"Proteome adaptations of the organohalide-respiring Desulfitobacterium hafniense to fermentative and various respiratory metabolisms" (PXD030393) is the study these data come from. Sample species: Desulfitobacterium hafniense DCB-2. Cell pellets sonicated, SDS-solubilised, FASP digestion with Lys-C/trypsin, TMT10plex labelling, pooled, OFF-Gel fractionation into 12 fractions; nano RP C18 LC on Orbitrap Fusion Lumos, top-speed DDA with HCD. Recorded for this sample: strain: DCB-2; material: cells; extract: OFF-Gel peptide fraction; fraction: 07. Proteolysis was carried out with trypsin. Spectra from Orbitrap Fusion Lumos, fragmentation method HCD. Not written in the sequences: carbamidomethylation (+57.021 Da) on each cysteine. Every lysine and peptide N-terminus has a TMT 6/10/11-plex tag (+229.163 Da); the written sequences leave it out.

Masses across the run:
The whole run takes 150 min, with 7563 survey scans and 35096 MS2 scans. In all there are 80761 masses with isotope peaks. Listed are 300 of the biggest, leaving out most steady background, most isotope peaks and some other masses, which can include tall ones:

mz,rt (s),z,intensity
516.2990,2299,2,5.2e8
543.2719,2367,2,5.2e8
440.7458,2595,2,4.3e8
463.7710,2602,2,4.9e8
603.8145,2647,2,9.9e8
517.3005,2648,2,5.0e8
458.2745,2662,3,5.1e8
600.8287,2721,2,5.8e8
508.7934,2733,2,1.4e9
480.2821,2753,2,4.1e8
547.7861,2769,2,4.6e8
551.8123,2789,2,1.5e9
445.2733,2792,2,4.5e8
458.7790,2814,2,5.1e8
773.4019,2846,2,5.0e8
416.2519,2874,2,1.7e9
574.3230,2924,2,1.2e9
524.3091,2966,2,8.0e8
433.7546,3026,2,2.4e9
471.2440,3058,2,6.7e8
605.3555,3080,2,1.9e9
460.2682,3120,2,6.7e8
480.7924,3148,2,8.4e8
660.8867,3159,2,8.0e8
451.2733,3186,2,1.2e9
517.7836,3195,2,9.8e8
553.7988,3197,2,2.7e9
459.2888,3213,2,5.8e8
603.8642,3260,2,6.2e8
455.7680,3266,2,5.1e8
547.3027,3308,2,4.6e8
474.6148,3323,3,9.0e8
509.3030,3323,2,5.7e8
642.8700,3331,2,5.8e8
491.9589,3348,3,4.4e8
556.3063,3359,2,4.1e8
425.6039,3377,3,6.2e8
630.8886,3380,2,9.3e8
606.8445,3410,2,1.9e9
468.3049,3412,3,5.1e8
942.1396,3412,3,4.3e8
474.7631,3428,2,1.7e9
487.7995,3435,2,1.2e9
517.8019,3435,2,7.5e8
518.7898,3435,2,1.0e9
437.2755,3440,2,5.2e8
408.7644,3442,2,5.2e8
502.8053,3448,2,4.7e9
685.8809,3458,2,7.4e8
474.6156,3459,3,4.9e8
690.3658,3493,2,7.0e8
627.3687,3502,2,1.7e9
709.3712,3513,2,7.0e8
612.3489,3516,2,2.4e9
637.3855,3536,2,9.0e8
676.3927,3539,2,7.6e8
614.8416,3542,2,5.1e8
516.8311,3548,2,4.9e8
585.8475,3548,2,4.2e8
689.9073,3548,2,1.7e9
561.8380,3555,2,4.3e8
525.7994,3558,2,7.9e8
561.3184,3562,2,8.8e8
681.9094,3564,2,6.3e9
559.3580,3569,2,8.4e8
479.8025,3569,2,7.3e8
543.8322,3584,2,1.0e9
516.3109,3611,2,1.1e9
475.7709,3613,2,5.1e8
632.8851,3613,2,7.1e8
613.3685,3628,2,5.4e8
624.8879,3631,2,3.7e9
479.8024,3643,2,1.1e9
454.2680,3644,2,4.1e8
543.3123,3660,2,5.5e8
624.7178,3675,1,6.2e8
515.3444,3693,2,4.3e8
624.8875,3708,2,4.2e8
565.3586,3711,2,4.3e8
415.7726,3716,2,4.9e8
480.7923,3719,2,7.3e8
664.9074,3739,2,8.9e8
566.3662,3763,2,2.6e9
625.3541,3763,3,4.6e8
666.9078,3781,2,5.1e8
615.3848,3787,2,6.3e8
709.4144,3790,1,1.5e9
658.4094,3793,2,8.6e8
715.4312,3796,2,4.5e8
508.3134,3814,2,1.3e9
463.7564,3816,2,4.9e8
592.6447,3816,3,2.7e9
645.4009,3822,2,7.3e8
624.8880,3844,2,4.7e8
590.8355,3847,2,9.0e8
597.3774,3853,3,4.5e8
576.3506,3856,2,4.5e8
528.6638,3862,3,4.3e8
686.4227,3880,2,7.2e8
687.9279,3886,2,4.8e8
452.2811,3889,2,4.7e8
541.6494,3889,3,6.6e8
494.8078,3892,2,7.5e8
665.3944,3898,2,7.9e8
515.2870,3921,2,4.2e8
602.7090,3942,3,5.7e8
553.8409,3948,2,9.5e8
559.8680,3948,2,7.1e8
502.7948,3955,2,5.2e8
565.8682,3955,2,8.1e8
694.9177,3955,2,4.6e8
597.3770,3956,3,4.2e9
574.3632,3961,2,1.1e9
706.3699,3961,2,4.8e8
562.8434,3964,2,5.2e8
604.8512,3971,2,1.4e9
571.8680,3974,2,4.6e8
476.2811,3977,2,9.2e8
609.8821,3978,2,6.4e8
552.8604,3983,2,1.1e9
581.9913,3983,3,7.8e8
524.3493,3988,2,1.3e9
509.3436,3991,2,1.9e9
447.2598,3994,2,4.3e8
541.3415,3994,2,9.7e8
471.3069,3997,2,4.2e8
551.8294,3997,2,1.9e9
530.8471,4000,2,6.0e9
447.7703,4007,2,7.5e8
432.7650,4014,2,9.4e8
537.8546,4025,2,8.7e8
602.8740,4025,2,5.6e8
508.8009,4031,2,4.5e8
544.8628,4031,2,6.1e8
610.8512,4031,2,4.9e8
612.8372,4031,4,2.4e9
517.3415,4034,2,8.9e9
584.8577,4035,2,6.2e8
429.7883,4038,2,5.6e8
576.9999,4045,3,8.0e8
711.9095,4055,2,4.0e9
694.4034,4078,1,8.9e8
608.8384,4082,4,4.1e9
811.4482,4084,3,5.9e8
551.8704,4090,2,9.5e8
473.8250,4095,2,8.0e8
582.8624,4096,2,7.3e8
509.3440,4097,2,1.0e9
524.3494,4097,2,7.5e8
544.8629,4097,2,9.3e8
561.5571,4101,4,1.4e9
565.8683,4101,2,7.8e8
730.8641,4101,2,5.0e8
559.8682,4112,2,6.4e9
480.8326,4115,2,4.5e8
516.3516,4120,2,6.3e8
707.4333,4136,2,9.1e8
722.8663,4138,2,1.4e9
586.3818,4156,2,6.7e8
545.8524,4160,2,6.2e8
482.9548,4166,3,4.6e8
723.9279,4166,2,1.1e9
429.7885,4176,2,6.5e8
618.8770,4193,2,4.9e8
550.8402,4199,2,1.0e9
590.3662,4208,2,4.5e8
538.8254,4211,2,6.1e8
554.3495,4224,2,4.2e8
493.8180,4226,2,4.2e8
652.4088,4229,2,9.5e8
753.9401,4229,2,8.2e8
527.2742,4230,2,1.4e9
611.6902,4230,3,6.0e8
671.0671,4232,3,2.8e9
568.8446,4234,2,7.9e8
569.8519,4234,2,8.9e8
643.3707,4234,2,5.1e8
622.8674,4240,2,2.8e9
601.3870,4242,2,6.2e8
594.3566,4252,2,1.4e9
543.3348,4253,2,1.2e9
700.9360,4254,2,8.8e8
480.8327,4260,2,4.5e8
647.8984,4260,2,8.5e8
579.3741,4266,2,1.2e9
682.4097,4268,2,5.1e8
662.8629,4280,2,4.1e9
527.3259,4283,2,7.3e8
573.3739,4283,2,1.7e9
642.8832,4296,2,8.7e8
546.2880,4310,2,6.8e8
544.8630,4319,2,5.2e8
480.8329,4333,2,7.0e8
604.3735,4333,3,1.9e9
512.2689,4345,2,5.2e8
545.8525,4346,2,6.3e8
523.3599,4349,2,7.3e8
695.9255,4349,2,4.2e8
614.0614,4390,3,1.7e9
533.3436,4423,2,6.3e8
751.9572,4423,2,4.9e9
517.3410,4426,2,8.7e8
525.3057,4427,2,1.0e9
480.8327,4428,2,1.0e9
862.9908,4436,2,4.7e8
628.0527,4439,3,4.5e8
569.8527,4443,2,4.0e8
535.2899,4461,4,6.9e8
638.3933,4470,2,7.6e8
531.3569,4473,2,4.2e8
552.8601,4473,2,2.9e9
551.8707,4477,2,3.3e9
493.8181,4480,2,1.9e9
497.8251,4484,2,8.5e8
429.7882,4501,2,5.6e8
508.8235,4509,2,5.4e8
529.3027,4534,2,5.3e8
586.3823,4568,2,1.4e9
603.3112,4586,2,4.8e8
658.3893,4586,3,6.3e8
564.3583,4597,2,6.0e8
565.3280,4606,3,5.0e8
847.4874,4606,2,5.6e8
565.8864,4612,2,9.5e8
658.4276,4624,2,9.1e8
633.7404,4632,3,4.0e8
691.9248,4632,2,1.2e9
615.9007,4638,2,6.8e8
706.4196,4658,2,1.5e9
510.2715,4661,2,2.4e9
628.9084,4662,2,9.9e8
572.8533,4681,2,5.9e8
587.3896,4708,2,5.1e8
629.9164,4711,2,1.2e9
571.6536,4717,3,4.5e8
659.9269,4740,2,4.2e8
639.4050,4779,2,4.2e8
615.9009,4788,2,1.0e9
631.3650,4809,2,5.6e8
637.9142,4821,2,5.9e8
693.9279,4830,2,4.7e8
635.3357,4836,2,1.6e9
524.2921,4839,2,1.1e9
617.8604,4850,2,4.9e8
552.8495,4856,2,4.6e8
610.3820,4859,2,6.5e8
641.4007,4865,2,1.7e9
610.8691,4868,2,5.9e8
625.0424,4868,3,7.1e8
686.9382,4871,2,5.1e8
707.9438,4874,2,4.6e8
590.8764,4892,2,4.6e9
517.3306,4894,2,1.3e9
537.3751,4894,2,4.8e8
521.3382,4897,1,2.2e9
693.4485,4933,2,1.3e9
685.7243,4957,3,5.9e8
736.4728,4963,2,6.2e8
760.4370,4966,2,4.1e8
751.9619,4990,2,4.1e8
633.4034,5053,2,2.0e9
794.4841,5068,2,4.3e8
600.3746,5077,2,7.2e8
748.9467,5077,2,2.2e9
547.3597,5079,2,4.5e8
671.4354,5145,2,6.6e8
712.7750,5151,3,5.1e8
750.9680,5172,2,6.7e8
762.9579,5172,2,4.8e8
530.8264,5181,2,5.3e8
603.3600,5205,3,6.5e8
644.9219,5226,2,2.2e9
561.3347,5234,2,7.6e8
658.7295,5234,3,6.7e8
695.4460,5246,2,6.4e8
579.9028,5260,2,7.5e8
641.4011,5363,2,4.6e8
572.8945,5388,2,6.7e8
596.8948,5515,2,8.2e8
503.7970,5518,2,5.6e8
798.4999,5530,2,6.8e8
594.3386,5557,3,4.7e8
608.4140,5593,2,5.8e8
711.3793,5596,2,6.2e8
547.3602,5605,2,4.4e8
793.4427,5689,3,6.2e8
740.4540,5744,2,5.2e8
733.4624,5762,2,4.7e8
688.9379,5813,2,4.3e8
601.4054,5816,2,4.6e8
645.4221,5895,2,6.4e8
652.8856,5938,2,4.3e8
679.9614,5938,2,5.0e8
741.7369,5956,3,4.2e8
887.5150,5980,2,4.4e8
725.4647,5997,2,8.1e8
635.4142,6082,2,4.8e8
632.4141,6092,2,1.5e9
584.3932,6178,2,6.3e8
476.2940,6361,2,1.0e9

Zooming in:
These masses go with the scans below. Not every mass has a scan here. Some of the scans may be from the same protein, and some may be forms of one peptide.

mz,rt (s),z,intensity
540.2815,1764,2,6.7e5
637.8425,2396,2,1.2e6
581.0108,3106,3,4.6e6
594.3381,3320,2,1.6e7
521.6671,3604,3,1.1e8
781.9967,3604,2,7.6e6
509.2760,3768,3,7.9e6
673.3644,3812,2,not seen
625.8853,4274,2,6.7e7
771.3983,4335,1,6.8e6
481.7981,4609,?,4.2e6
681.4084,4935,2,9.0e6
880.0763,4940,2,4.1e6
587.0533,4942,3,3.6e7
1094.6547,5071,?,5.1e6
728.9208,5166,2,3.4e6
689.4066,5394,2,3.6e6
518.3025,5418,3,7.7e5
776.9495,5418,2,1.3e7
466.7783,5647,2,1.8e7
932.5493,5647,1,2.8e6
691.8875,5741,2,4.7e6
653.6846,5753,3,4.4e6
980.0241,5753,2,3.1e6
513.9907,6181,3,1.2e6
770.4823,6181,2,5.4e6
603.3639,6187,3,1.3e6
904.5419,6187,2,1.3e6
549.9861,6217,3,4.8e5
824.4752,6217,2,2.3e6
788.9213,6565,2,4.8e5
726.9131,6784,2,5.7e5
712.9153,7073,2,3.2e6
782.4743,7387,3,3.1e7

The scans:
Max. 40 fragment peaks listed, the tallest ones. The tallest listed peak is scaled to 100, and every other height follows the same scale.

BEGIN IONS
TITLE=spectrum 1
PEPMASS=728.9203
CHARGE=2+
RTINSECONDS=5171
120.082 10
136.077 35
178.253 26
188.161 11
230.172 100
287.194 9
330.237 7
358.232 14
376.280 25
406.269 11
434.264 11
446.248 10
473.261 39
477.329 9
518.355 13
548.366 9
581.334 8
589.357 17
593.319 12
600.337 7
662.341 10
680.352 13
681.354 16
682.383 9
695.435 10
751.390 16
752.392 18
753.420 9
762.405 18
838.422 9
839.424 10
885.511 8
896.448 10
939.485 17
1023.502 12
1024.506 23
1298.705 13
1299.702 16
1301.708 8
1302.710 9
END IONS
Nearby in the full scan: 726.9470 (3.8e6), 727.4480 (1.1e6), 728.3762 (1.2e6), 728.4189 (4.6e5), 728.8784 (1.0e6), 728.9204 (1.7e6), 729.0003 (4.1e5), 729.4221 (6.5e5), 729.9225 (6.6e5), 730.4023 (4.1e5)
ID: GFFTAADAAK
Certainty: confident
Assignments: 120.08 = imm. F | 230.17 = whole tag | 287.19 = b1 | 376.28 = y1 | 406.27 = a2 | 434.26 = b2 | 518.36 = y3 | 581.33 = b3 | 682.38 = b4 | 753.42 = b5 | 939.49 = b7

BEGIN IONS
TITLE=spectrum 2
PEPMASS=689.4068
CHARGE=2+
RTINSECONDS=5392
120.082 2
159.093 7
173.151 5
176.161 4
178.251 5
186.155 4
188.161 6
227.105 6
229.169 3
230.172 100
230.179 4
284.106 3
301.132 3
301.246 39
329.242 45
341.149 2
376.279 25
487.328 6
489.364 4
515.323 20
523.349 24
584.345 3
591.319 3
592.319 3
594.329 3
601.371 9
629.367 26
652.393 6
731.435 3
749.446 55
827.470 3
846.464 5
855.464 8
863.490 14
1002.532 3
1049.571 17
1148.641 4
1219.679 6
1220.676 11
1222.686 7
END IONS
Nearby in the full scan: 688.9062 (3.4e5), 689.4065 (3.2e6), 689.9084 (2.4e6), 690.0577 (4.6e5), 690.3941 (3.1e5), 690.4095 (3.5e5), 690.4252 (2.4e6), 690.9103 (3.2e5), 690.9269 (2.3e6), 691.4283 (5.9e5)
ID: VWNPEFK
Certainty: confident
Assignments: 120.08 = imm. F | 159.09 = imm. W | 227.11 = int PE | 230.17 = whole tag | 301.13 = int WN | 301.25 = a1 | 329.24 = b1 | 341.15 = int NPE | 376.28 = y1 | 487.33 = a2 | 515.32 = b2 | 523.35 = y2 | 601.37 = a3 | 629.37 = b3 | 652.39 = y3 | 731.44 = y4-H2O | 749.45 = y4 | 827.47 = a5 | 846.46 = y5-NH3 | 855.46 = b5 | 863.49 = y5 | 1002.53 = b6 | 1049.57 = y6

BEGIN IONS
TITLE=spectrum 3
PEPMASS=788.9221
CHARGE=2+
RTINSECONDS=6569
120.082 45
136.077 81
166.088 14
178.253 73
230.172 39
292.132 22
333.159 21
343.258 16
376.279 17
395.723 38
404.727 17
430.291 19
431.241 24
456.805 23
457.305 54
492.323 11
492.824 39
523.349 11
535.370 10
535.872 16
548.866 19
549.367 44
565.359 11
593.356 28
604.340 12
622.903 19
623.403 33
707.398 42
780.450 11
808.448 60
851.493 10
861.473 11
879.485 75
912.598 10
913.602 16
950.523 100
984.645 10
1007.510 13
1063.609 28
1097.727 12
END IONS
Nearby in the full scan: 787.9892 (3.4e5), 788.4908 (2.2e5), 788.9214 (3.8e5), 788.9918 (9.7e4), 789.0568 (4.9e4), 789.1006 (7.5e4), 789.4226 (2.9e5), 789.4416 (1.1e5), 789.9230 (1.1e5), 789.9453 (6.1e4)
ID: ISYNTAALYQGF
Certainty: confident
Assignments: 120.08 = imm. F | 136.08 = imm. Y | 166.09 = y1 | 230.17 = whole tag | 292.13 = int YQ | 333.16 = y3-H2O | 343.26 = b1 | 430.29 = b2 | 565.36 = a3 | 593.36 = b3 | 707.40 = b4 | 780.45 = a5 | 808.45 = b5 | 851.49 = a6 | 861.47 = b6-H2O | 879.49 = b6 | 950.52 = b7 | 1063.61 = b8

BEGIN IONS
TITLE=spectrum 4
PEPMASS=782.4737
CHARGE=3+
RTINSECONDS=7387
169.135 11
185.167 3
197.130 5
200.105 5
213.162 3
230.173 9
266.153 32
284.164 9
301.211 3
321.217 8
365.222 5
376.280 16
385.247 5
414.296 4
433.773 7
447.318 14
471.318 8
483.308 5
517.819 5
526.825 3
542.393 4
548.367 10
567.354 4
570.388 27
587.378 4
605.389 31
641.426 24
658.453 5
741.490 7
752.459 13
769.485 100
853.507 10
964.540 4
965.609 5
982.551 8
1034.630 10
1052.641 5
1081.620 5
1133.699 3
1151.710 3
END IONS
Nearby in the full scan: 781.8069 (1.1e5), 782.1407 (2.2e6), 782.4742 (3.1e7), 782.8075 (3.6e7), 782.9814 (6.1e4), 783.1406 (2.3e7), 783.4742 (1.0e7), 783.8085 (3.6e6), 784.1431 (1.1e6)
ID: no peptide assigned

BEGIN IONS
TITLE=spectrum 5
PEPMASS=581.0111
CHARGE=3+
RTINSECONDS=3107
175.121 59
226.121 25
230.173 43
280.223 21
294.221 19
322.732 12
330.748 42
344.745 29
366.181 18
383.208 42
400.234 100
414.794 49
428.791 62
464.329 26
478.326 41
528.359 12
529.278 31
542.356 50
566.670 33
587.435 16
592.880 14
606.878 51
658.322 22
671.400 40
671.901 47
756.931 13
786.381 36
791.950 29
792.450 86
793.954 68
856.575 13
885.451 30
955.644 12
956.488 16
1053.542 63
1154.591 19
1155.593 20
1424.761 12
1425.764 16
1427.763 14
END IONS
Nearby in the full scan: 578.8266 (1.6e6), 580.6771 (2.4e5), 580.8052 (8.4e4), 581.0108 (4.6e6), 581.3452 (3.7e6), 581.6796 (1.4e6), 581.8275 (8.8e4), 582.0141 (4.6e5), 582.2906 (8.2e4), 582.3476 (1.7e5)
ID: KTPAVQEEPQR
Certainty: confident
Assignments: 175.12 = y1 | 226.12 = int PQ | 230.17 = whole tag | 294.22 = b1(2+) | 344.75 = b2(2+) | 383.21 = y3-NH3 | 400.23 = y3 | 428.79 = b4(2+) | 478.33 = b5(2+) | 529.28 = y4 | 542.36 = b6(2+) | 587.44 = b1 | 606.88 = b7(2+) | 658.32 = y5 | 671.40 = b8(2+) | 671.90 = b8(2+) 13C | 786.38 = y6 | 856.58 = b4 | 885.45 = y7 | 955.64 = b5 | 956.49 = y8 | 1053.54 = y9 | 1154.59 = y10 | 1155.59 = y10 13C

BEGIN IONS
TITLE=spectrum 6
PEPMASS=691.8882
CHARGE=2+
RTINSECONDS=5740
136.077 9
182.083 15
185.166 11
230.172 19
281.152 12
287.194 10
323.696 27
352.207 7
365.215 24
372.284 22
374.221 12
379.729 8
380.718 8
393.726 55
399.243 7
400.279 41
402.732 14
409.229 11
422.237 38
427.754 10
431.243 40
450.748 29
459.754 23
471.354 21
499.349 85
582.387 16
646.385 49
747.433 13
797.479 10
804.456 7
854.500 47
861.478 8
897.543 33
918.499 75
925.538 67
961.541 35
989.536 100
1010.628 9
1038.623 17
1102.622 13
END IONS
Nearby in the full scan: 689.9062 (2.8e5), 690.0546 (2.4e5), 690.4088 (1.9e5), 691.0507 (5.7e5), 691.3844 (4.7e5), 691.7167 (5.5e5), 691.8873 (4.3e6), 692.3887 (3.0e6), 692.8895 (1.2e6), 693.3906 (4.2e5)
ID: GIVM(ox)TGGGALVY
Certainty: confident
Assignments: 136.08 = imm. Y | 182.08 = y1 | 230.17 = whole tag | 281.15 = y2 | 287.19 = b1 | 372.28 = a2 | 400.28 = b2 | 471.35 = a3 | 499.35 = b3 | 582.39 = b4-CH4SO | 646.39 = b4 | 747.43 = b5 | 797.48 = b7-CH4SO | 804.46 = b6 | 854.50 = b8-CH4SO | 861.48 = b7 | 918.50 = b8 | 925.54 = b9-CH4SO | 961.54 = a9 | 989.54 = b9 | 1038.62 = b10-CH4SO | 1102.62 = b10

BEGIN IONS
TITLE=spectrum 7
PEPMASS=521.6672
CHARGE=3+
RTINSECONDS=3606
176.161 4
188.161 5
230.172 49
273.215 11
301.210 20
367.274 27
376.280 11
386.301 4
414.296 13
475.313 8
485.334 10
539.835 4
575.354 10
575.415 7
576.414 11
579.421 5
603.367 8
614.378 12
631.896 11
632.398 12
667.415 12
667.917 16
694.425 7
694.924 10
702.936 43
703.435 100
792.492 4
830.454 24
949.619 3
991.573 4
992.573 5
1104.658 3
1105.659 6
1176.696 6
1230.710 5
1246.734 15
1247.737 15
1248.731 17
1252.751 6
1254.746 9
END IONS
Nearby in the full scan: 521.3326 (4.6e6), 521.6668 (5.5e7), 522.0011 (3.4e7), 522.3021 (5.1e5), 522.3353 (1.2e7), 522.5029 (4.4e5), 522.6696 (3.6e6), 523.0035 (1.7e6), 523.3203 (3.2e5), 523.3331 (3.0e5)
ID: ALAETDKK
Certainty: confident
Assignments: 230.17 = whole tag | 273.22 = a1 | 301.21 = b1 | 367.27 = y2(2+) | 376.28 = y1 | 386.30 = a2 | 414.30 = b2 | 475.31 = y4(2+) | 485.33 = b3 | 539.84 = y5(2+) | 575.35 = y6(2+) | 614.38 = b4 | 631.90 = y7(2+) | 632.40 = y7(2+) 13C | 830.45 = b6 | 949.62 = y4

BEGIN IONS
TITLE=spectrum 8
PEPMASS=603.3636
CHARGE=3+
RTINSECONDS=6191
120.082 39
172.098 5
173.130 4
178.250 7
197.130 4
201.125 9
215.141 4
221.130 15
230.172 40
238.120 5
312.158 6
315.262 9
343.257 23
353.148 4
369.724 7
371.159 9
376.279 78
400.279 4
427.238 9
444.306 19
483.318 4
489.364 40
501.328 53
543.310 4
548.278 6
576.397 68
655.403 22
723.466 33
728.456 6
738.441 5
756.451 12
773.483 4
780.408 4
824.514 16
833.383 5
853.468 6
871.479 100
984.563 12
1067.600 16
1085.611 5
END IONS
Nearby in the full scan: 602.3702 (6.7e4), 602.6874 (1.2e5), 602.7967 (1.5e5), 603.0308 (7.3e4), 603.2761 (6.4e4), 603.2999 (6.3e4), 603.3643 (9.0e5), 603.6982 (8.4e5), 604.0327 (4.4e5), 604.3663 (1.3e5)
ID: ITGPGTDLTFSIK
Certainty: confident
Assignments: 120.08 = imm. F | 173.13 = int SI-CO | 197.13 = int LT-H2O | 201.13 = int SI | 215.14 = int LT | 230.17 = whole tag | 315.26 = a1 | 343.26 = b1 | 371.16 = int PGTD | 376.28 = y1 | 444.31 = b2 | 483.32 = b3-H2O | 489.36 = y2 | 501.33 = b3 | 576.40 = y3 | 655.40 = b5 | 723.47 = y4 | 728.46 = a6 | 738.44 = b6-H2O | 756.45 = b6 | 824.51 = y5 | 853.47 = b7-H2O | 871.48 = b7 | 984.56 = b8 | 1067.60 = b9-H2O | 1085.61 = b9

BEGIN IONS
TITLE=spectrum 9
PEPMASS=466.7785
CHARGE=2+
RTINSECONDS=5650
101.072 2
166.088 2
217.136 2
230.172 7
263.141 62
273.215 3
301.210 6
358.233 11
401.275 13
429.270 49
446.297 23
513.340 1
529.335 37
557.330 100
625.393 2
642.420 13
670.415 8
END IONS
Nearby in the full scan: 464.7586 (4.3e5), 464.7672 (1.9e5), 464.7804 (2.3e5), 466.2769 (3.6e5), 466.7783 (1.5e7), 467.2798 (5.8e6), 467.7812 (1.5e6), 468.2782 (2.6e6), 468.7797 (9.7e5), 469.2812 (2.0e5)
ID: AGAQIPF
Certainty: confident
Assignments: 101.07 = imm. Q | 166.09 = y1 | 230.17 = whole tag | 263.14 = y2 | 273.22 = a1 | 301.21 = b1 | 358.23 = b2 | 401.28 = a3 | 429.27 = b3 | 529.34 = a4 | 557.33 = b4 | 642.42 = a5 | 670.42 = b5

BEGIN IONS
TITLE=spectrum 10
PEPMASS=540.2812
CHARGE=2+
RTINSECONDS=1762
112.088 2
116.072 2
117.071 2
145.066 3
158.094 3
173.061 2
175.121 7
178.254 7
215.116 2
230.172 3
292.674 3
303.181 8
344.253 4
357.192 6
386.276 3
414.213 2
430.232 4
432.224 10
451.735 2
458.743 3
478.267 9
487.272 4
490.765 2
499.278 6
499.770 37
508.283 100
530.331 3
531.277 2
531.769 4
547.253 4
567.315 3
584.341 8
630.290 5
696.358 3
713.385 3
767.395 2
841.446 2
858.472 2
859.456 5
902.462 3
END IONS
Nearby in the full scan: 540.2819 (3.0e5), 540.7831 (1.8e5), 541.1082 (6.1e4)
ID: RM(ox)DEAGR
Certainty: confident
Assignments: 112.09 = imm. R-NH3 | 158.09 = y1-NH3 | 175.12 = y1 | 215.12 = y2-NH3 | 230.17 = whole tag | 303.18 = y3 | 386.28 = b1 | 414.21 = y4-H2O | 432.22 = y4 | 508.28 = p-CH4SO(2+) | 531.28 = p-H2O(2+) | 531.77 = p-NH3(2+) | 547.25 = y5 | 584.34 = b3-CH4SO | 630.29 = y6-CH4SO | 713.39 = b4-CH4SO | 841.45 = b6-CH4SO

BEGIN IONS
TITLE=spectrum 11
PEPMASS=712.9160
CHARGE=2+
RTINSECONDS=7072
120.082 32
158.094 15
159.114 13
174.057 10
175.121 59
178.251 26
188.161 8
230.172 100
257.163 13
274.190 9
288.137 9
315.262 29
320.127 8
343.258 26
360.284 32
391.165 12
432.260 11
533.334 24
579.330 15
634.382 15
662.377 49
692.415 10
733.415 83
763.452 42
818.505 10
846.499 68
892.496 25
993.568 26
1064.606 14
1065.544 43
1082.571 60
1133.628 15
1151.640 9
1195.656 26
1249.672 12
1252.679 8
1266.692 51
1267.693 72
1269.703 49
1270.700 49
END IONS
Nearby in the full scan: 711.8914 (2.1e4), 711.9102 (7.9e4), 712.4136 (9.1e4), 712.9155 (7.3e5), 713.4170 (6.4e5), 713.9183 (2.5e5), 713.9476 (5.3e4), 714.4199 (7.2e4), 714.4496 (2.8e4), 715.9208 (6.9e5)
ID: LW(kyn)EAIFASVR
Certainty: fairly confident
Assignments: 120.08 = imm. F | 158.09 = y1-NH3 | 175.12 = y1 | 230.17 = whole tag | 257.16 = y2-NH3 | 274.19 = y2 | 315.26 = a1 | 320.13 = int W(kyn)E | 343.26 = b1 | 391.17 = int W(kyn)EA | 432.26 = y4 | 533.33 = b2 | 579.33 = y5 | 634.38 = a3 | 662.38 = b3 | 692.42 = y6 | 733.42 = b4 | 763.45 = y7 | 818.51 = a5 | 846.50 = b5 | 892.50 = y8 | 993.57 = b6 | 1064.61 = b7 | 1065.54 = y9-NH3 | 1082.57 = y9 | 1133.63 = b8-H2O | 1151.64 = b8

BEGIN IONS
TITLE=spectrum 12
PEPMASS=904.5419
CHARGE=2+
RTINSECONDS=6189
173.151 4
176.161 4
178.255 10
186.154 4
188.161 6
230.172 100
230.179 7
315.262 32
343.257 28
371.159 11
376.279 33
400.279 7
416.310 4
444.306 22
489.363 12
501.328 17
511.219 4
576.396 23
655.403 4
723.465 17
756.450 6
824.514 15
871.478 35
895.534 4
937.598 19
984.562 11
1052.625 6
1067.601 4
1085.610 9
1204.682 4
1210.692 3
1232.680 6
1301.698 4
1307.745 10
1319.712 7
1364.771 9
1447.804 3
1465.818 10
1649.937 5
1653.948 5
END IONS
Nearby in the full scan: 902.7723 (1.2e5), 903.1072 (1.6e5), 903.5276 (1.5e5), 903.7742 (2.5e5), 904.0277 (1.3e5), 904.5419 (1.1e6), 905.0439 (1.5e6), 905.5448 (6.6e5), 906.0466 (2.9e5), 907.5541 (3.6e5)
Same neutral mass as scan 8, at another charge and at about the same time. Recurring here: scan 8's b7, b8, b9, y1, y2, y3, y4 and y5.
ID: ITGPGTDLTFSIK
Certainty: confident
Assignments: 230.17 = whole tag | 315.26 = a1 | 343.26 = b1 | 371.16 = int PGTD | 376.28 = y1 | 416.31 = a2 | 444.31 = b2 | 489.36 = y2 | 501.33 = b3 | 576.40 = y3 | 655.40 = b5 | 723.47 = y4 | 756.45 = b6 | 824.51 = y5 | 871.48 = b7 | 895.53 = p-H2O(2+) | 937.60 = y6 | 984.56 = b8 | 1052.63 = y7 | 1067.60 = b9-H2O | 1085.61 = b9 | 1204.68 = a10 | 1210.69 = y9 | 1232.68 = b10 | 1301.70 = b11-H2O | 1307.75 = y10 | 1319.71 = b11 | 1364.77 = y11 | 1447.80 = y12-H2O | 1465.82 = y12

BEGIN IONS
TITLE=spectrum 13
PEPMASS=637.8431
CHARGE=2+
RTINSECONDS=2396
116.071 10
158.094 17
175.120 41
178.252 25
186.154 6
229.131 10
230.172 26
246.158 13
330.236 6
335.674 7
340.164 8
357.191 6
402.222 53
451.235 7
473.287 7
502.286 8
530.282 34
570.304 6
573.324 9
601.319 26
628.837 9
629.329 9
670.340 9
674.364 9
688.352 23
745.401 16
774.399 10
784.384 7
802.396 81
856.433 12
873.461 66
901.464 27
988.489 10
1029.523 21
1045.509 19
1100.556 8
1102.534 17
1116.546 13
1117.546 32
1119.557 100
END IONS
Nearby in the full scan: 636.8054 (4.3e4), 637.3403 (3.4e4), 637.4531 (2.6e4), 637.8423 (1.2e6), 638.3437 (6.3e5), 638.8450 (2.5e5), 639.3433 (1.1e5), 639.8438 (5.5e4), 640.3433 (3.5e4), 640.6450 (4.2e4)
ID: GDQASNVQAR
Certainty: confident
Assignments: 158.09 = y1-NH3 | 175.12 = y1 | 229.13 = y2-NH3 | 230.17 = whole tag | 246.16 = y2 | 357.19 = y3-NH3 | 402.22 = b2 | 473.29 = y4 | 502.29 = a3 | 530.28 = b3 | 570.30 = y5-NH3 | 573.32 = a4 | 601.32 = b4 | 628.84 = p-H2O(2+) | 629.33 = p-NH3(2+) | 670.34 = b5-H2O | 674.36 = y6 | 688.35 = b5 | 745.40 = y7 | 774.40 = a6 | 784.38 = b6-H2O | 802.40 = b6 | 856.43 = y8-NH3 | 873.46 = y8 | 901.46 = b7 | 988.49 = y9 | 1029.52 = b8 | 1100.56 = b9

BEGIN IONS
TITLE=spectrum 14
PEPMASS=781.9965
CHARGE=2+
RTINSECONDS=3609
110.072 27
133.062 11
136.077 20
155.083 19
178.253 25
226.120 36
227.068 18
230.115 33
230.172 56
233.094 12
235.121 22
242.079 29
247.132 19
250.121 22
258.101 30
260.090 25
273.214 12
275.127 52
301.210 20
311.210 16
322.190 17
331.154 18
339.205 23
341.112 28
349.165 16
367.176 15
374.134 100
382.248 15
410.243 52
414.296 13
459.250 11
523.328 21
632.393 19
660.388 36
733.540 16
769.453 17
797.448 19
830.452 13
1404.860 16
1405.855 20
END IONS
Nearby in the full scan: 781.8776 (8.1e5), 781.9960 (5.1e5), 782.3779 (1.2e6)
Same neutral mass as scan 7, in a different charge state and at about the same time. Shared peaks include scan 7's b1, b2 and b6.
ID: ALAETDKK
Certainty: fairly confident
Assignments: 230.17 = whole tag | 273.21 = a1 | 301.21 = b1 | 414.30 = b2 | 733.54 = y2 | 830.45 = b6

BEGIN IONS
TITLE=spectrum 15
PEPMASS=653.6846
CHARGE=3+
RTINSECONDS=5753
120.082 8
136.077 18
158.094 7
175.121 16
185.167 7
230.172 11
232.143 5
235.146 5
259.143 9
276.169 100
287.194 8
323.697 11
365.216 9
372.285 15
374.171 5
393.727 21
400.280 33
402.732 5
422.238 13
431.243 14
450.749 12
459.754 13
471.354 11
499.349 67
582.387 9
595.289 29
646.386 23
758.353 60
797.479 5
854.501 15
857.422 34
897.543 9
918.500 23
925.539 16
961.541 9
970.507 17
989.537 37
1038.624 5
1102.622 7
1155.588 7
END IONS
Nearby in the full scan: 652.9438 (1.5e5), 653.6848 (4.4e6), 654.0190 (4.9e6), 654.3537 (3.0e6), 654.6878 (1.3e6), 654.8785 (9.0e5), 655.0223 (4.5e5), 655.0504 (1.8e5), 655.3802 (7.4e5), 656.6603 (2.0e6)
Compared with scan 6, the neutral mass is about 576.27 Da heavier. The peaks in common include that scan's b1, b2, b3, b4, b8, b9 and b10. Shifted by that mass: that scan's y1 to 758.35 (y6 here), y2 to 857.42 (y7 here).
ID: GIVM(ox)TGGGALVYGFDTR
Certainty: confident
Assignments: 120.08 = imm. F | 136.08 = imm. Y | 158.09 = y1-NH3 | 175.12 = y1 | 230.17 = whole tag | 259.14 = y2-NH3 | 276.17 = y2 | 287.19 = b1 | 372.29 = a2 | 374.17 = y3-NH3 | 400.28 = b2 | 471.35 = a3 | 499.35 = b3 | 582.39 = b4-CH4SO | 595.29 = y5 | 646.39 = b4 | 758.35 = y6 | 797.48 = b7-CH4SO | 854.50 = b8-CH4SO | 857.42 = y7 | 918.50 = b8 | 925.54 = b9-CH4SO | 961.54 = a9 | 970.51 = y8 | 989.54 = b9 | 1038.62 = b10-CH4SO | 1102.62 = b10 | 1155.59 = y11

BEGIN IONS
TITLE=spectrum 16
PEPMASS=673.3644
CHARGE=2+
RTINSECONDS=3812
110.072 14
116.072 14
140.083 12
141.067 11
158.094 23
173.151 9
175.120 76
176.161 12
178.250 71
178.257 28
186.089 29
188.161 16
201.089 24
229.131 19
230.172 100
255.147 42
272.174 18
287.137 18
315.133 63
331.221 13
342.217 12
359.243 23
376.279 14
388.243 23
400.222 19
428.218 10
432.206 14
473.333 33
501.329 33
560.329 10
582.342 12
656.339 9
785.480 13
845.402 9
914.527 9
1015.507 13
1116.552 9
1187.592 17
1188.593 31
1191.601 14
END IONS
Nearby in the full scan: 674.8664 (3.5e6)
ID: TGIIGNECPR
Certainty: confident
Assignments: 158.09 = y1-NH3 | 175.12 = y1 | 230.17 = whole tag | 255.15 = y2-NH3 | 272.17 = y2 | 331.22 = b1 | 388.24 = b2 | 432.21 = y3 | 473.33 = a3 | 501.33 = b3 | 785.48 = b6 | 845.40 = y7 | 914.53 = b7 | 1015.51 = y9

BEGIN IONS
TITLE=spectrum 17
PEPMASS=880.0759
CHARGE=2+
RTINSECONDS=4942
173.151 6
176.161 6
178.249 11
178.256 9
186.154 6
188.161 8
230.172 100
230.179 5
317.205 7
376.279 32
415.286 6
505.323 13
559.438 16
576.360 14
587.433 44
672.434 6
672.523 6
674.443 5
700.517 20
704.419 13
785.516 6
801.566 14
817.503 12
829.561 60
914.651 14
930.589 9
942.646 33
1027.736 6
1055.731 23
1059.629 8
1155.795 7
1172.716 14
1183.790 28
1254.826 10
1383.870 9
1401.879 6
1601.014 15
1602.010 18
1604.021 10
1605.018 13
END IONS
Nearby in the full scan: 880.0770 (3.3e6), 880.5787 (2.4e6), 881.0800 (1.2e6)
ID: KLEILQAEK
Certainty: confident
Assignments: 230.17 = whole tag | 376.28 = y1 | 505.32 = y2 | 559.44 = a1 | 576.36 = y3 | 587.43 = b1 | 672.52 = a2 | 700.52 = b2 | 704.42 = y4 | 801.57 = a3 | 817.50 = y5 | 829.56 = b3 | 914.65 = a4 | 930.59 = y6 | 942.65 = b4 | 1027.74 = a5 | 1055.73 = b5 | 1059.63 = y7 | 1155.80 = a6 | 1172.72 = y8 | 1183.79 = b6 | 1254.83 = b7 | 1383.87 = b8

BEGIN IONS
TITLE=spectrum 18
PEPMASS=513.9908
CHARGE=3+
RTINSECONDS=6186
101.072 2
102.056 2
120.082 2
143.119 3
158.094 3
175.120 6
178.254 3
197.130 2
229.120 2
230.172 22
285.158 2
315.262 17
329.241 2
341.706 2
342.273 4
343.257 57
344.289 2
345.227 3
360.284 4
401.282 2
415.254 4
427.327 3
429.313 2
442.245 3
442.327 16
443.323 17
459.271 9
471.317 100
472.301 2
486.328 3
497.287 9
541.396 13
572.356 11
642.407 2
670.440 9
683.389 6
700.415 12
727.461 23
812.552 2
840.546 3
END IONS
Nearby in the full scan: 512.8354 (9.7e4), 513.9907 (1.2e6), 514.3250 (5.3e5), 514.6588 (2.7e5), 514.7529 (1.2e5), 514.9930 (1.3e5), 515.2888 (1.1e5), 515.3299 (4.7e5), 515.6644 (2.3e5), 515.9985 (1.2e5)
ID: LVVEGIQLNGLR
Certainty: confident
Assignments: 101.07 = imm. Q | 102.06 = imm. E | 158.09 = y1-NH3 | 175.12 = y1 | 229.12 = int VE | 230.17 = whole tag | 285.16 = int LNG | 315.26 = a1 | 343.26 = b1 | 345.23 = y3 | 442.25 = y4-NH3 | 442.33 = b2 | 459.27 = y4 | 541.40 = b3 | 572.36 = y5 | 670.44 = b4 | 683.39 = y6-NH3 | 700.42 = y6 | 727.46 = b5 | 812.55 = a6 | 840.55 = b6

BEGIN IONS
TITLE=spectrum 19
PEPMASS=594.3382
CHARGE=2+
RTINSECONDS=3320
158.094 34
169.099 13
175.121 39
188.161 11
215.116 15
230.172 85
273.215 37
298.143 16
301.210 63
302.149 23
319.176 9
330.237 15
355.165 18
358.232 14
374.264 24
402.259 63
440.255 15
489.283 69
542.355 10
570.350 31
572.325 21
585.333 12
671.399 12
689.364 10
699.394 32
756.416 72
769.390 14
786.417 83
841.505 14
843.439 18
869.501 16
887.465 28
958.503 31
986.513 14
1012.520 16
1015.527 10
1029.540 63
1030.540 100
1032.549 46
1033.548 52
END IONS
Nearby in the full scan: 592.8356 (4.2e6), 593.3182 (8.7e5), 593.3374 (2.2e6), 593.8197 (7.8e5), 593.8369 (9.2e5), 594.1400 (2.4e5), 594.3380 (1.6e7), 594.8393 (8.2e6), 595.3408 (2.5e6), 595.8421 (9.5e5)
ID: ATPAEGLSGR
Certainty: confident
Assignments: 158.09 = y1-NH3 | 169.10 = int PA | 175.12 = y1 | 215.12 = y2-NH3 | 230.17 = whole tag | 273.22 = a1 | 298.14 = int PAE | 301.21 = b1 | 302.15 = y3-NH3 | 319.18 = y3 | 355.17 = int PAEG | 374.26 = a2 | 402.26 = b2 | 489.28 = y5 | 542.36 = a4 | 570.35 = b4 | 585.33 = p-H2O(2+) | 671.40 = a5 | 689.36 = y7 | 699.39 = b5 | 756.42 = b6 | 769.39 = y8-NH3 | 786.42 = y8 | 841.51 = a7 | 869.50 = b7 | 887.47 = y9

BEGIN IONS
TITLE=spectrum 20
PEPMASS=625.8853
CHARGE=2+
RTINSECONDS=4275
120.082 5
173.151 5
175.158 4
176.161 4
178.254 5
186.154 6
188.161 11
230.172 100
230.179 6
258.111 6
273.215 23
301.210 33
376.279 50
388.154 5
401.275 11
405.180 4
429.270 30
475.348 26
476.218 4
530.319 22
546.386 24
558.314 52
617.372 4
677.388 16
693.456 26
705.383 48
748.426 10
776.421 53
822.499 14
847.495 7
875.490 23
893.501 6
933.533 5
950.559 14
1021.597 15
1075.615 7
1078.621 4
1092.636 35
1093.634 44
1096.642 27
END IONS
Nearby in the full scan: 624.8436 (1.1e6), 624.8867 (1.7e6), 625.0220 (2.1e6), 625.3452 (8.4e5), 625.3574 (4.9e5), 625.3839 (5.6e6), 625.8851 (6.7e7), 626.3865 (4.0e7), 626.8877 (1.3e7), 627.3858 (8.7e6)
ID: AQEFAVK
Certainty: confident
Assignments: 120.08 = imm. F | 230.17 = whole tag | 258.11 = int QE | 273.22 = a1 | 301.21 = b1 | 376.28 = y1 | 401.28 = a2 | 405.18 = int QEF | 429.27 = b2 | 475.35 = y2 | 476.22 = int QEFA | 530.32 = a3 | 546.39 = y3 | 558.31 = b3 | 617.37 = p-NH3(2+) | 677.39 = a4 | 693.46 = y4 | 705.38 = b4 | 748.43 = a5 | 776.42 = b5 | 822.50 = y5 | 847.50 = a6 | 875.49 = b6 | 933.53 = y6-NH3 | 950.56 = y6

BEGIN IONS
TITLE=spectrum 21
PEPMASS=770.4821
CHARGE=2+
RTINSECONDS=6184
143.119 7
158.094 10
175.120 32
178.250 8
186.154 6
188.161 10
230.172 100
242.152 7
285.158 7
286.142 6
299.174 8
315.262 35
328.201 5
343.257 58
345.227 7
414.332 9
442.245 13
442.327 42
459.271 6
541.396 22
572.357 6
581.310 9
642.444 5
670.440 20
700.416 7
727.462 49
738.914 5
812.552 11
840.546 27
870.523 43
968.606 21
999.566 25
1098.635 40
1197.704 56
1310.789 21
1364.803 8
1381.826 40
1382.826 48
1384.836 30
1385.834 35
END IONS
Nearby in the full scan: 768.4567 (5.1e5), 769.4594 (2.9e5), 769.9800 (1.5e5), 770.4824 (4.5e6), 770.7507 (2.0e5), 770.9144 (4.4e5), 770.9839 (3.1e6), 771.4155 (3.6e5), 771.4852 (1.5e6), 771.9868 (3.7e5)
Same neutral mass as scan 18, in a different charge state and at about the same time. Shared peaks include that scan's b4, b5, b6, y1, y3, y4, y5 and y6.
ID: LVVEGIQLNGLR
Certainty: confident
Assignments: 158.09 = y1-NH3 | 175.12 = y1 | 230.17 = whole tag | 242.15 = int IQ | 285.16 = int LNG | 286.14 = int VEG | 299.17 = int GIQ | 315.26 = a1 | 328.20 = y3-NH3 | 343.26 = b1 | 345.23 = y3 | 414.33 = a2 | 442.25 = y4-NH3 | 442.33 = b2 | 459.27 = y4 | 541.40 = b3 | 572.36 = y5 | 642.44 = a4 | 670.44 = b4 | 700.42 = y6 | 727.46 = b5 | 812.55 = a6 | 840.55 = b6 | 870.52 = y8 | 968.61 = b7 | 999.57 = y9 | 1098.64 = y10 | 1197.70 = y11

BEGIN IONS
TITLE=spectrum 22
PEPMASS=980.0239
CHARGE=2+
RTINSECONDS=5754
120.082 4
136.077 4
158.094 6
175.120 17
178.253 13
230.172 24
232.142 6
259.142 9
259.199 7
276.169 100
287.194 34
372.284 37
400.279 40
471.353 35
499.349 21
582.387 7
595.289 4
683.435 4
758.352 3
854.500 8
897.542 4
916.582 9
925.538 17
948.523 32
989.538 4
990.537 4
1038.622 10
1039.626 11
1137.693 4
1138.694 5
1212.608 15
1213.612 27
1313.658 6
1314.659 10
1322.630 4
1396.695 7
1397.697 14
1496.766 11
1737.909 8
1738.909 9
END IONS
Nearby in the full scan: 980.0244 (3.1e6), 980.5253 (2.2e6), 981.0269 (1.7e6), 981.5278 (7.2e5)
The same neutral mass as scan 15, in a different charge state and at about the same time. The peaks in common include scan 15's b1, b2, b3, b9, y1, y2, y5 and y6.
ID: GIVM(ox)TGGGALVYGFDTR
Certainty: confident
Assignments: 120.08 = imm. F | 136.08 = imm. Y | 158.09 = y1-NH3 | 175.12 = y1 | 230.17 = whole tag | 259.14 = y2-NH3 | 259.20 = a1 | 276.17 = y2 | 287.19 = b1 | 372.28 = a2 | 400.28 = b2 | 471.35 = a3 | 499.35 = b3 | 582.39 = b4-CH4SO | 595.29 = y5 | 683.44 = b5-CH4SO | 758.35 = y6 | 854.50 = b8-CH4SO | 925.54 = b9-CH4SO | 989.54 = b9 | 990.54 = b9 13C | 1038.62 = b10-CH4SO | 1039.63 = b10-CH4SO 13C | 1137.69 = b11-CH4SO | 1212.61 = y12 | 1313.66 = y13 | 1396.70 = y14-CH4SO

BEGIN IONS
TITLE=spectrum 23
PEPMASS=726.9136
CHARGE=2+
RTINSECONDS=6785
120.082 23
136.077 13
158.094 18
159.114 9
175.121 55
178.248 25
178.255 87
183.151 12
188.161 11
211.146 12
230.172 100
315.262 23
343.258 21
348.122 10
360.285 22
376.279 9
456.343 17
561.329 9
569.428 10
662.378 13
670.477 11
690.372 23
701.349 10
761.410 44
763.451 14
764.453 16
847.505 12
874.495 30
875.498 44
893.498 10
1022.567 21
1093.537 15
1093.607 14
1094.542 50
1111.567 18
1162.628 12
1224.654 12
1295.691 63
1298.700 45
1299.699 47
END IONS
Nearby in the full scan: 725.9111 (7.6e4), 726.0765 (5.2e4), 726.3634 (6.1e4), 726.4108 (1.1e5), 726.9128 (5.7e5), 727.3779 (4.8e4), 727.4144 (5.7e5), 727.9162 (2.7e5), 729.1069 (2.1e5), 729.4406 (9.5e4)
Relative to scan 11, the neutral mass is about 28.00 Da heavier. Shared peaks include scan 11's b1, y1 and y7. Shifted by that mass: that scan's b2 to 561.33, b3 to 690.37, b4 to 761.41, b5 to 874.50.
ID: LW(diox)EAIFASVR
Certainty: fairly confident
Assignments: 120.08 = imm. F | 158.09 = y1-NH3 | 175.12 = y1 | 230.17 = whole tag | 315.26 = a1 | 343.26 = b1 | 561.33 = b2 | 662.38 = a3 | 690.37 = b3 | 761.41 = b4 | 763.45 = y7 | 874.50 = b5 | 1093.54 = y9-NH3

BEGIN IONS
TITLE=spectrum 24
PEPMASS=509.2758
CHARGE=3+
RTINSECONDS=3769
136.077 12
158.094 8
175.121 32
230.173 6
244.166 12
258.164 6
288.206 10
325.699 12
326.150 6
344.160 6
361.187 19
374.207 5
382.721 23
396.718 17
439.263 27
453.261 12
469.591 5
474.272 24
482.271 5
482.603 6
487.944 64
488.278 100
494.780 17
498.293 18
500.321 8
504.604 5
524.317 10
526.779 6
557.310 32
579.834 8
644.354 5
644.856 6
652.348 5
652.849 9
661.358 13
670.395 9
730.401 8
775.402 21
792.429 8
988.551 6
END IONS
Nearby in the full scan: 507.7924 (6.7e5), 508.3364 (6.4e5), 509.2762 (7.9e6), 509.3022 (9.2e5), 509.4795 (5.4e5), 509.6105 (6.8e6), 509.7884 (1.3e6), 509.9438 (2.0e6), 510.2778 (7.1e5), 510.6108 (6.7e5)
ID: REYNLM(ox)IGER
Certainty: confident
Assignments: 136.08 = imm. Y | 158.09 = y1-NH3 | 175.12 = y1 | 230.17 = whole tag | 258.16 = b2(2+) | 344.16 = y3-NH3 | 361.19 = y3 | 396.72 = b4(2+) | 453.26 = b5(2+) | 474.27 = y4 | 487.94 = p-CH4SO(3+) | 488.28 = p-CH4SO(3+) 13C | 498.29 = b2-NH3 | 526.78 = b6(2+) | 557.31 = y5-CH4SO | 661.36 = b3-NH3 | 670.40 = y6-CH4SO | 775.40 = b4-NH3 | 792.43 = b4 | 988.55 = b6-CH4SO

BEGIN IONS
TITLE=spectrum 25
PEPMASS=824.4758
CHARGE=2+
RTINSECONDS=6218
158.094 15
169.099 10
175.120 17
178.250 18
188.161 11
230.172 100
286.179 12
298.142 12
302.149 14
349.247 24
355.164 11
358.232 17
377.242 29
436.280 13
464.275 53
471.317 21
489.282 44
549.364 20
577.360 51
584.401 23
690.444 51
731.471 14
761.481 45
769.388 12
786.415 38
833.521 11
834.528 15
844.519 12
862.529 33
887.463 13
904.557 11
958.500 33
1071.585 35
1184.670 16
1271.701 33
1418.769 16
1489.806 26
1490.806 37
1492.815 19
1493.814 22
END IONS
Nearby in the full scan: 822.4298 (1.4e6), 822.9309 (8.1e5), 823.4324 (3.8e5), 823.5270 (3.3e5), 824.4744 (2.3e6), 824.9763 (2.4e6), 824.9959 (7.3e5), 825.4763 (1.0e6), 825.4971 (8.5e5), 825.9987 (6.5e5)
Against scan 19, this peptide measures about 460.28 Da heavier. Recurring here: scan 19's y1, y5, y8 and y9. Moved by the same mass: scan 19's b1 to 761.48 (b5 here), b2 to 862.53 (b6 here).
ID: FSLLATPAEGLSGR
Certainty: confident
Assignments: 158.09 = y1-NH3 | 169.10 = int PA | 175.12 = y1 | 230.17 = whole tag | 286.18 = int LAT | 298.14 = int PAE | 302.15 = y3-NH3 | 349.25 = a1 | 355.16 = int PAEG | 377.24 = b1 | 436.28 = a2 | 464.28 = b2 | 489.28 = y5 | 549.36 = a3 | 577.36 = b3 | 690.44 = b4 | 761.48 = b5 | 769.39 = y8-NH3 | 786.42 = y8 | 844.52 = b6-H2O | 862.53 = b6 | 887.46 = y9 | 958.50 = y10 | 1071.59 = y11 | 1184.67 = y12 | 1271.70 = y13

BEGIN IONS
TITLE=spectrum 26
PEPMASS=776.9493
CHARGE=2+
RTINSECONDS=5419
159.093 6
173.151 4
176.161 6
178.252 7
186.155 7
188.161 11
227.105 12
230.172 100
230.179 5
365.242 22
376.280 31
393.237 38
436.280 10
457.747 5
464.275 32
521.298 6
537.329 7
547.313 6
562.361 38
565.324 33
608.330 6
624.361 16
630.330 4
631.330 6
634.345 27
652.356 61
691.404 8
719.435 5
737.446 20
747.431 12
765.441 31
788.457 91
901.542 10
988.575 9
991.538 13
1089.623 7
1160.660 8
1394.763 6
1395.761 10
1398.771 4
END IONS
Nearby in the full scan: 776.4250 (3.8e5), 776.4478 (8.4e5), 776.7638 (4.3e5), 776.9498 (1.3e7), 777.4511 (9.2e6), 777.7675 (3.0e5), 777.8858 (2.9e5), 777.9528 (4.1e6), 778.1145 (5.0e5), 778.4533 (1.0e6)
ID: YATSLPEWK
Certainty: confident
Assignments: 159.09 = imm. W | 227.11 = int PE | 230.17 = whole tag | 365.24 = a1 | 376.28 = y1 | 393.24 = b1 | 436.28 = a2 | 464.28 = b2 | 537.33 = a3 | 547.31 = b3-H2O | 562.36 = y2 | 565.32 = b3 | 624.36 = a4 | 634.35 = b4-H2O | 652.36 = b4 | 691.40 = y3 | 737.45 = a5 | 747.43 = b5-H2O | 765.44 = b5 | 788.46 = y4 | 901.54 = y5 | 988.58 = y6 | 991.54 = b7 | 1089.62 = y7 | 1160.66 = y8

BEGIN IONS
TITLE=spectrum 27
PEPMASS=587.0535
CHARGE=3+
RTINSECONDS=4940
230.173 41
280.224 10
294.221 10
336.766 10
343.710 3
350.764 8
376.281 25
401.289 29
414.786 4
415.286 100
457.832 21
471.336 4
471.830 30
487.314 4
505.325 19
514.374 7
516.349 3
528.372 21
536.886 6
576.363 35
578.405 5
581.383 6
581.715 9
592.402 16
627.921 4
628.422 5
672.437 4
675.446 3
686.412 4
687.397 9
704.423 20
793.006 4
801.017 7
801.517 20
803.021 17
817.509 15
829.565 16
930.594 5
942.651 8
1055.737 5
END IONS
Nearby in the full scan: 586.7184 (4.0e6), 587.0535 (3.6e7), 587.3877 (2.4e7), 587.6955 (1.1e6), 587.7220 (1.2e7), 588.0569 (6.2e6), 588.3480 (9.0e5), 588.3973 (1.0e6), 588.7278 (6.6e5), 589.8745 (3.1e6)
Same neutral mass as scan 17, at another charge and at about the same time. Recurring here: scan 17's b4, b5, y1, y2, y3, y4, y5 and y6.
ID: KLEILQAEK
Certainty: confident
Assignments: 230.17 = whole tag | 294.22 = b1(2+) | 343.71 = y4-H2O(2+) | 350.76 = b2(2+) | 376.28 = y1 | 415.29 = b3(2+) | 471.83 = b4(2+) | 487.31 = y2-H2O | 505.33 = y2 | 528.37 = b5(2+) | 576.36 = y3 | 581.38 = p-NH3(3+) | 581.72 = p-NH3(3+) 13C | 592.40 = b6(2+) | 627.92 = b7(2+) | 628.42 = b7(2+) 13C | 686.41 = y4-H2O | 687.40 = y4-NH3 | 704.42 = y4 | 817.51 = y5 | 829.57 = b3 | 930.59 = y6 | 942.65 = b4 | 1055.74 = b5

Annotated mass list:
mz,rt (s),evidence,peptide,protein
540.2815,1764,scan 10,RM(ox)DEAGR,Anaerobic ribonucleoside-triphosphate reductase (B8G1P5)
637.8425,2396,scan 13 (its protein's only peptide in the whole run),GDQASNVQAR,Cold-shock DNA-binding domain protein (B8FYZ2) (rests on one peptide)
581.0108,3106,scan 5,KTPAVQEEPQR,minC
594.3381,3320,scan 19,ATPAEGLSGR,Anaerobic ribonucleoside-triphosphate reductase (B8G1P5)
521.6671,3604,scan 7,ALAETDKK,Anaerobic ribonucleoside-triphosphate reductase (B8G1P5)
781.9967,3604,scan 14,ALAETDKK,Anaerobic ribonucleoside-triphosphate reductase (B8G1P5)
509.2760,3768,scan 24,REYNLM(ox)IGER,mreB
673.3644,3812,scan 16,TGIIGNECPR,Anaerobic ribonucleoside-triphosphate reductase (B8G1P5)
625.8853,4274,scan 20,AQEFAVK,Anaerobic ribonucleoside-triphosphate reductase (B8G1P5)
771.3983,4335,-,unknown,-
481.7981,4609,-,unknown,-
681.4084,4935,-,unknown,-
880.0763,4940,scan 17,KLEILQAEK,Superoxide dismutase (B8G178)
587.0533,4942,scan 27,KLEILQAEK,Superoxide dismutase (B8G178)
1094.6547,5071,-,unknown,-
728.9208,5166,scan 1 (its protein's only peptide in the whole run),GFFTAADAAK,HpcH/HpaI aldolase (B8FRX2) (rests on one peptide)
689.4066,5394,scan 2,VWNPEFK,Superoxide dismutase (B8G178)
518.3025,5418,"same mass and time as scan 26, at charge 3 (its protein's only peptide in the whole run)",YATSLPEWK,Probable membrane transporter protein (B8G0N7) (rests on one peptide)
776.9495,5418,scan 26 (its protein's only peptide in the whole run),YATSLPEWK,Probable membrane transporter protein (B8G0N7) (rests on one peptide)
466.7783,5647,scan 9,AGAQIPF,Anaerobic ribonucleoside-triphosphate reductase (B8G1P5)
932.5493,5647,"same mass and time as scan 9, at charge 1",AGAQIPF,Anaerobic ribonucleoside-triphosphate reductase (B8G1P5)
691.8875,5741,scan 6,GIVM(ox)TGGGALVY,mreB
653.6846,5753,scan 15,GIVM(ox)TGGGALVYGFDTR,mreB
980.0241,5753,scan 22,GIVM(ox)TGGGALVYGFDTR,mreB
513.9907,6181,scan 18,LVVEGIQLNGLR,minC
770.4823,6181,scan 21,LVVEGIQLNGLR,minC
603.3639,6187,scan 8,ITGPGTDLTFSIK,Putative aminopeptidase (B8FTI6)
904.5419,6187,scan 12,ITGPGTDLTFSIK,Putative aminopeptidase (B8FTI6)
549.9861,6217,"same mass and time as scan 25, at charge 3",FSLLATPAEGLSGR,Anaerobic ribonucleoside-triphosphate reductase (B8G1P5)
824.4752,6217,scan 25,FSLLATPAEGLSGR,Anaerobic ribonucleoside-triphosphate reductase (B8G1P5)
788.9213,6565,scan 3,ISYNTAALYQGF,Putative aminopeptidase (B8FTI6)
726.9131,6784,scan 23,LW(diox)EAIFASVR,Peptidase M29 aminopeptidase II (B8FYK2)
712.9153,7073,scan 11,LW(kyn)EAIFASVR,Peptidase M29 aminopeptidase II (B8FYK2)
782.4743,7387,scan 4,unknown,-

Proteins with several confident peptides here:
- Scans 2, 17 and 27: 2 peptides of Superoxide dismutase (Dhaf_1236, B8G178). These scans cover residues 128-143 of its 198 residues.
- Scans 3, 8 and 12: 2 peptides of Putative aminopeptidase (Dhaf_2391, B8FTI6). These scans cover residues 187-199 and 230-241 of its 370 residues.
- Scans 5, 18 and 21: 2 peptides of Probable septum site-determining protein MinC (minC, B8FUT2). These scans cover residues 92-102 and 211-222 of its 228 residues.
- Scans 6, 15, 22 and 24: 3 peptides of Cell shape-determining protein MreB (mreB, B8FZ06). These scans cover residues 193-202 and 281-297 of its 328 residues.
- Scans 7, 9, 10, 14, 16, 19, 20 and 25: 7 peptides of Anaerobic ribonucleoside-triphosphate reductase (Dhaf_0351, B8G1P5). These scans cover residues 318-324, 326-333, 352-358, 600-606, 612-625 and 725-734 of its 789 residues.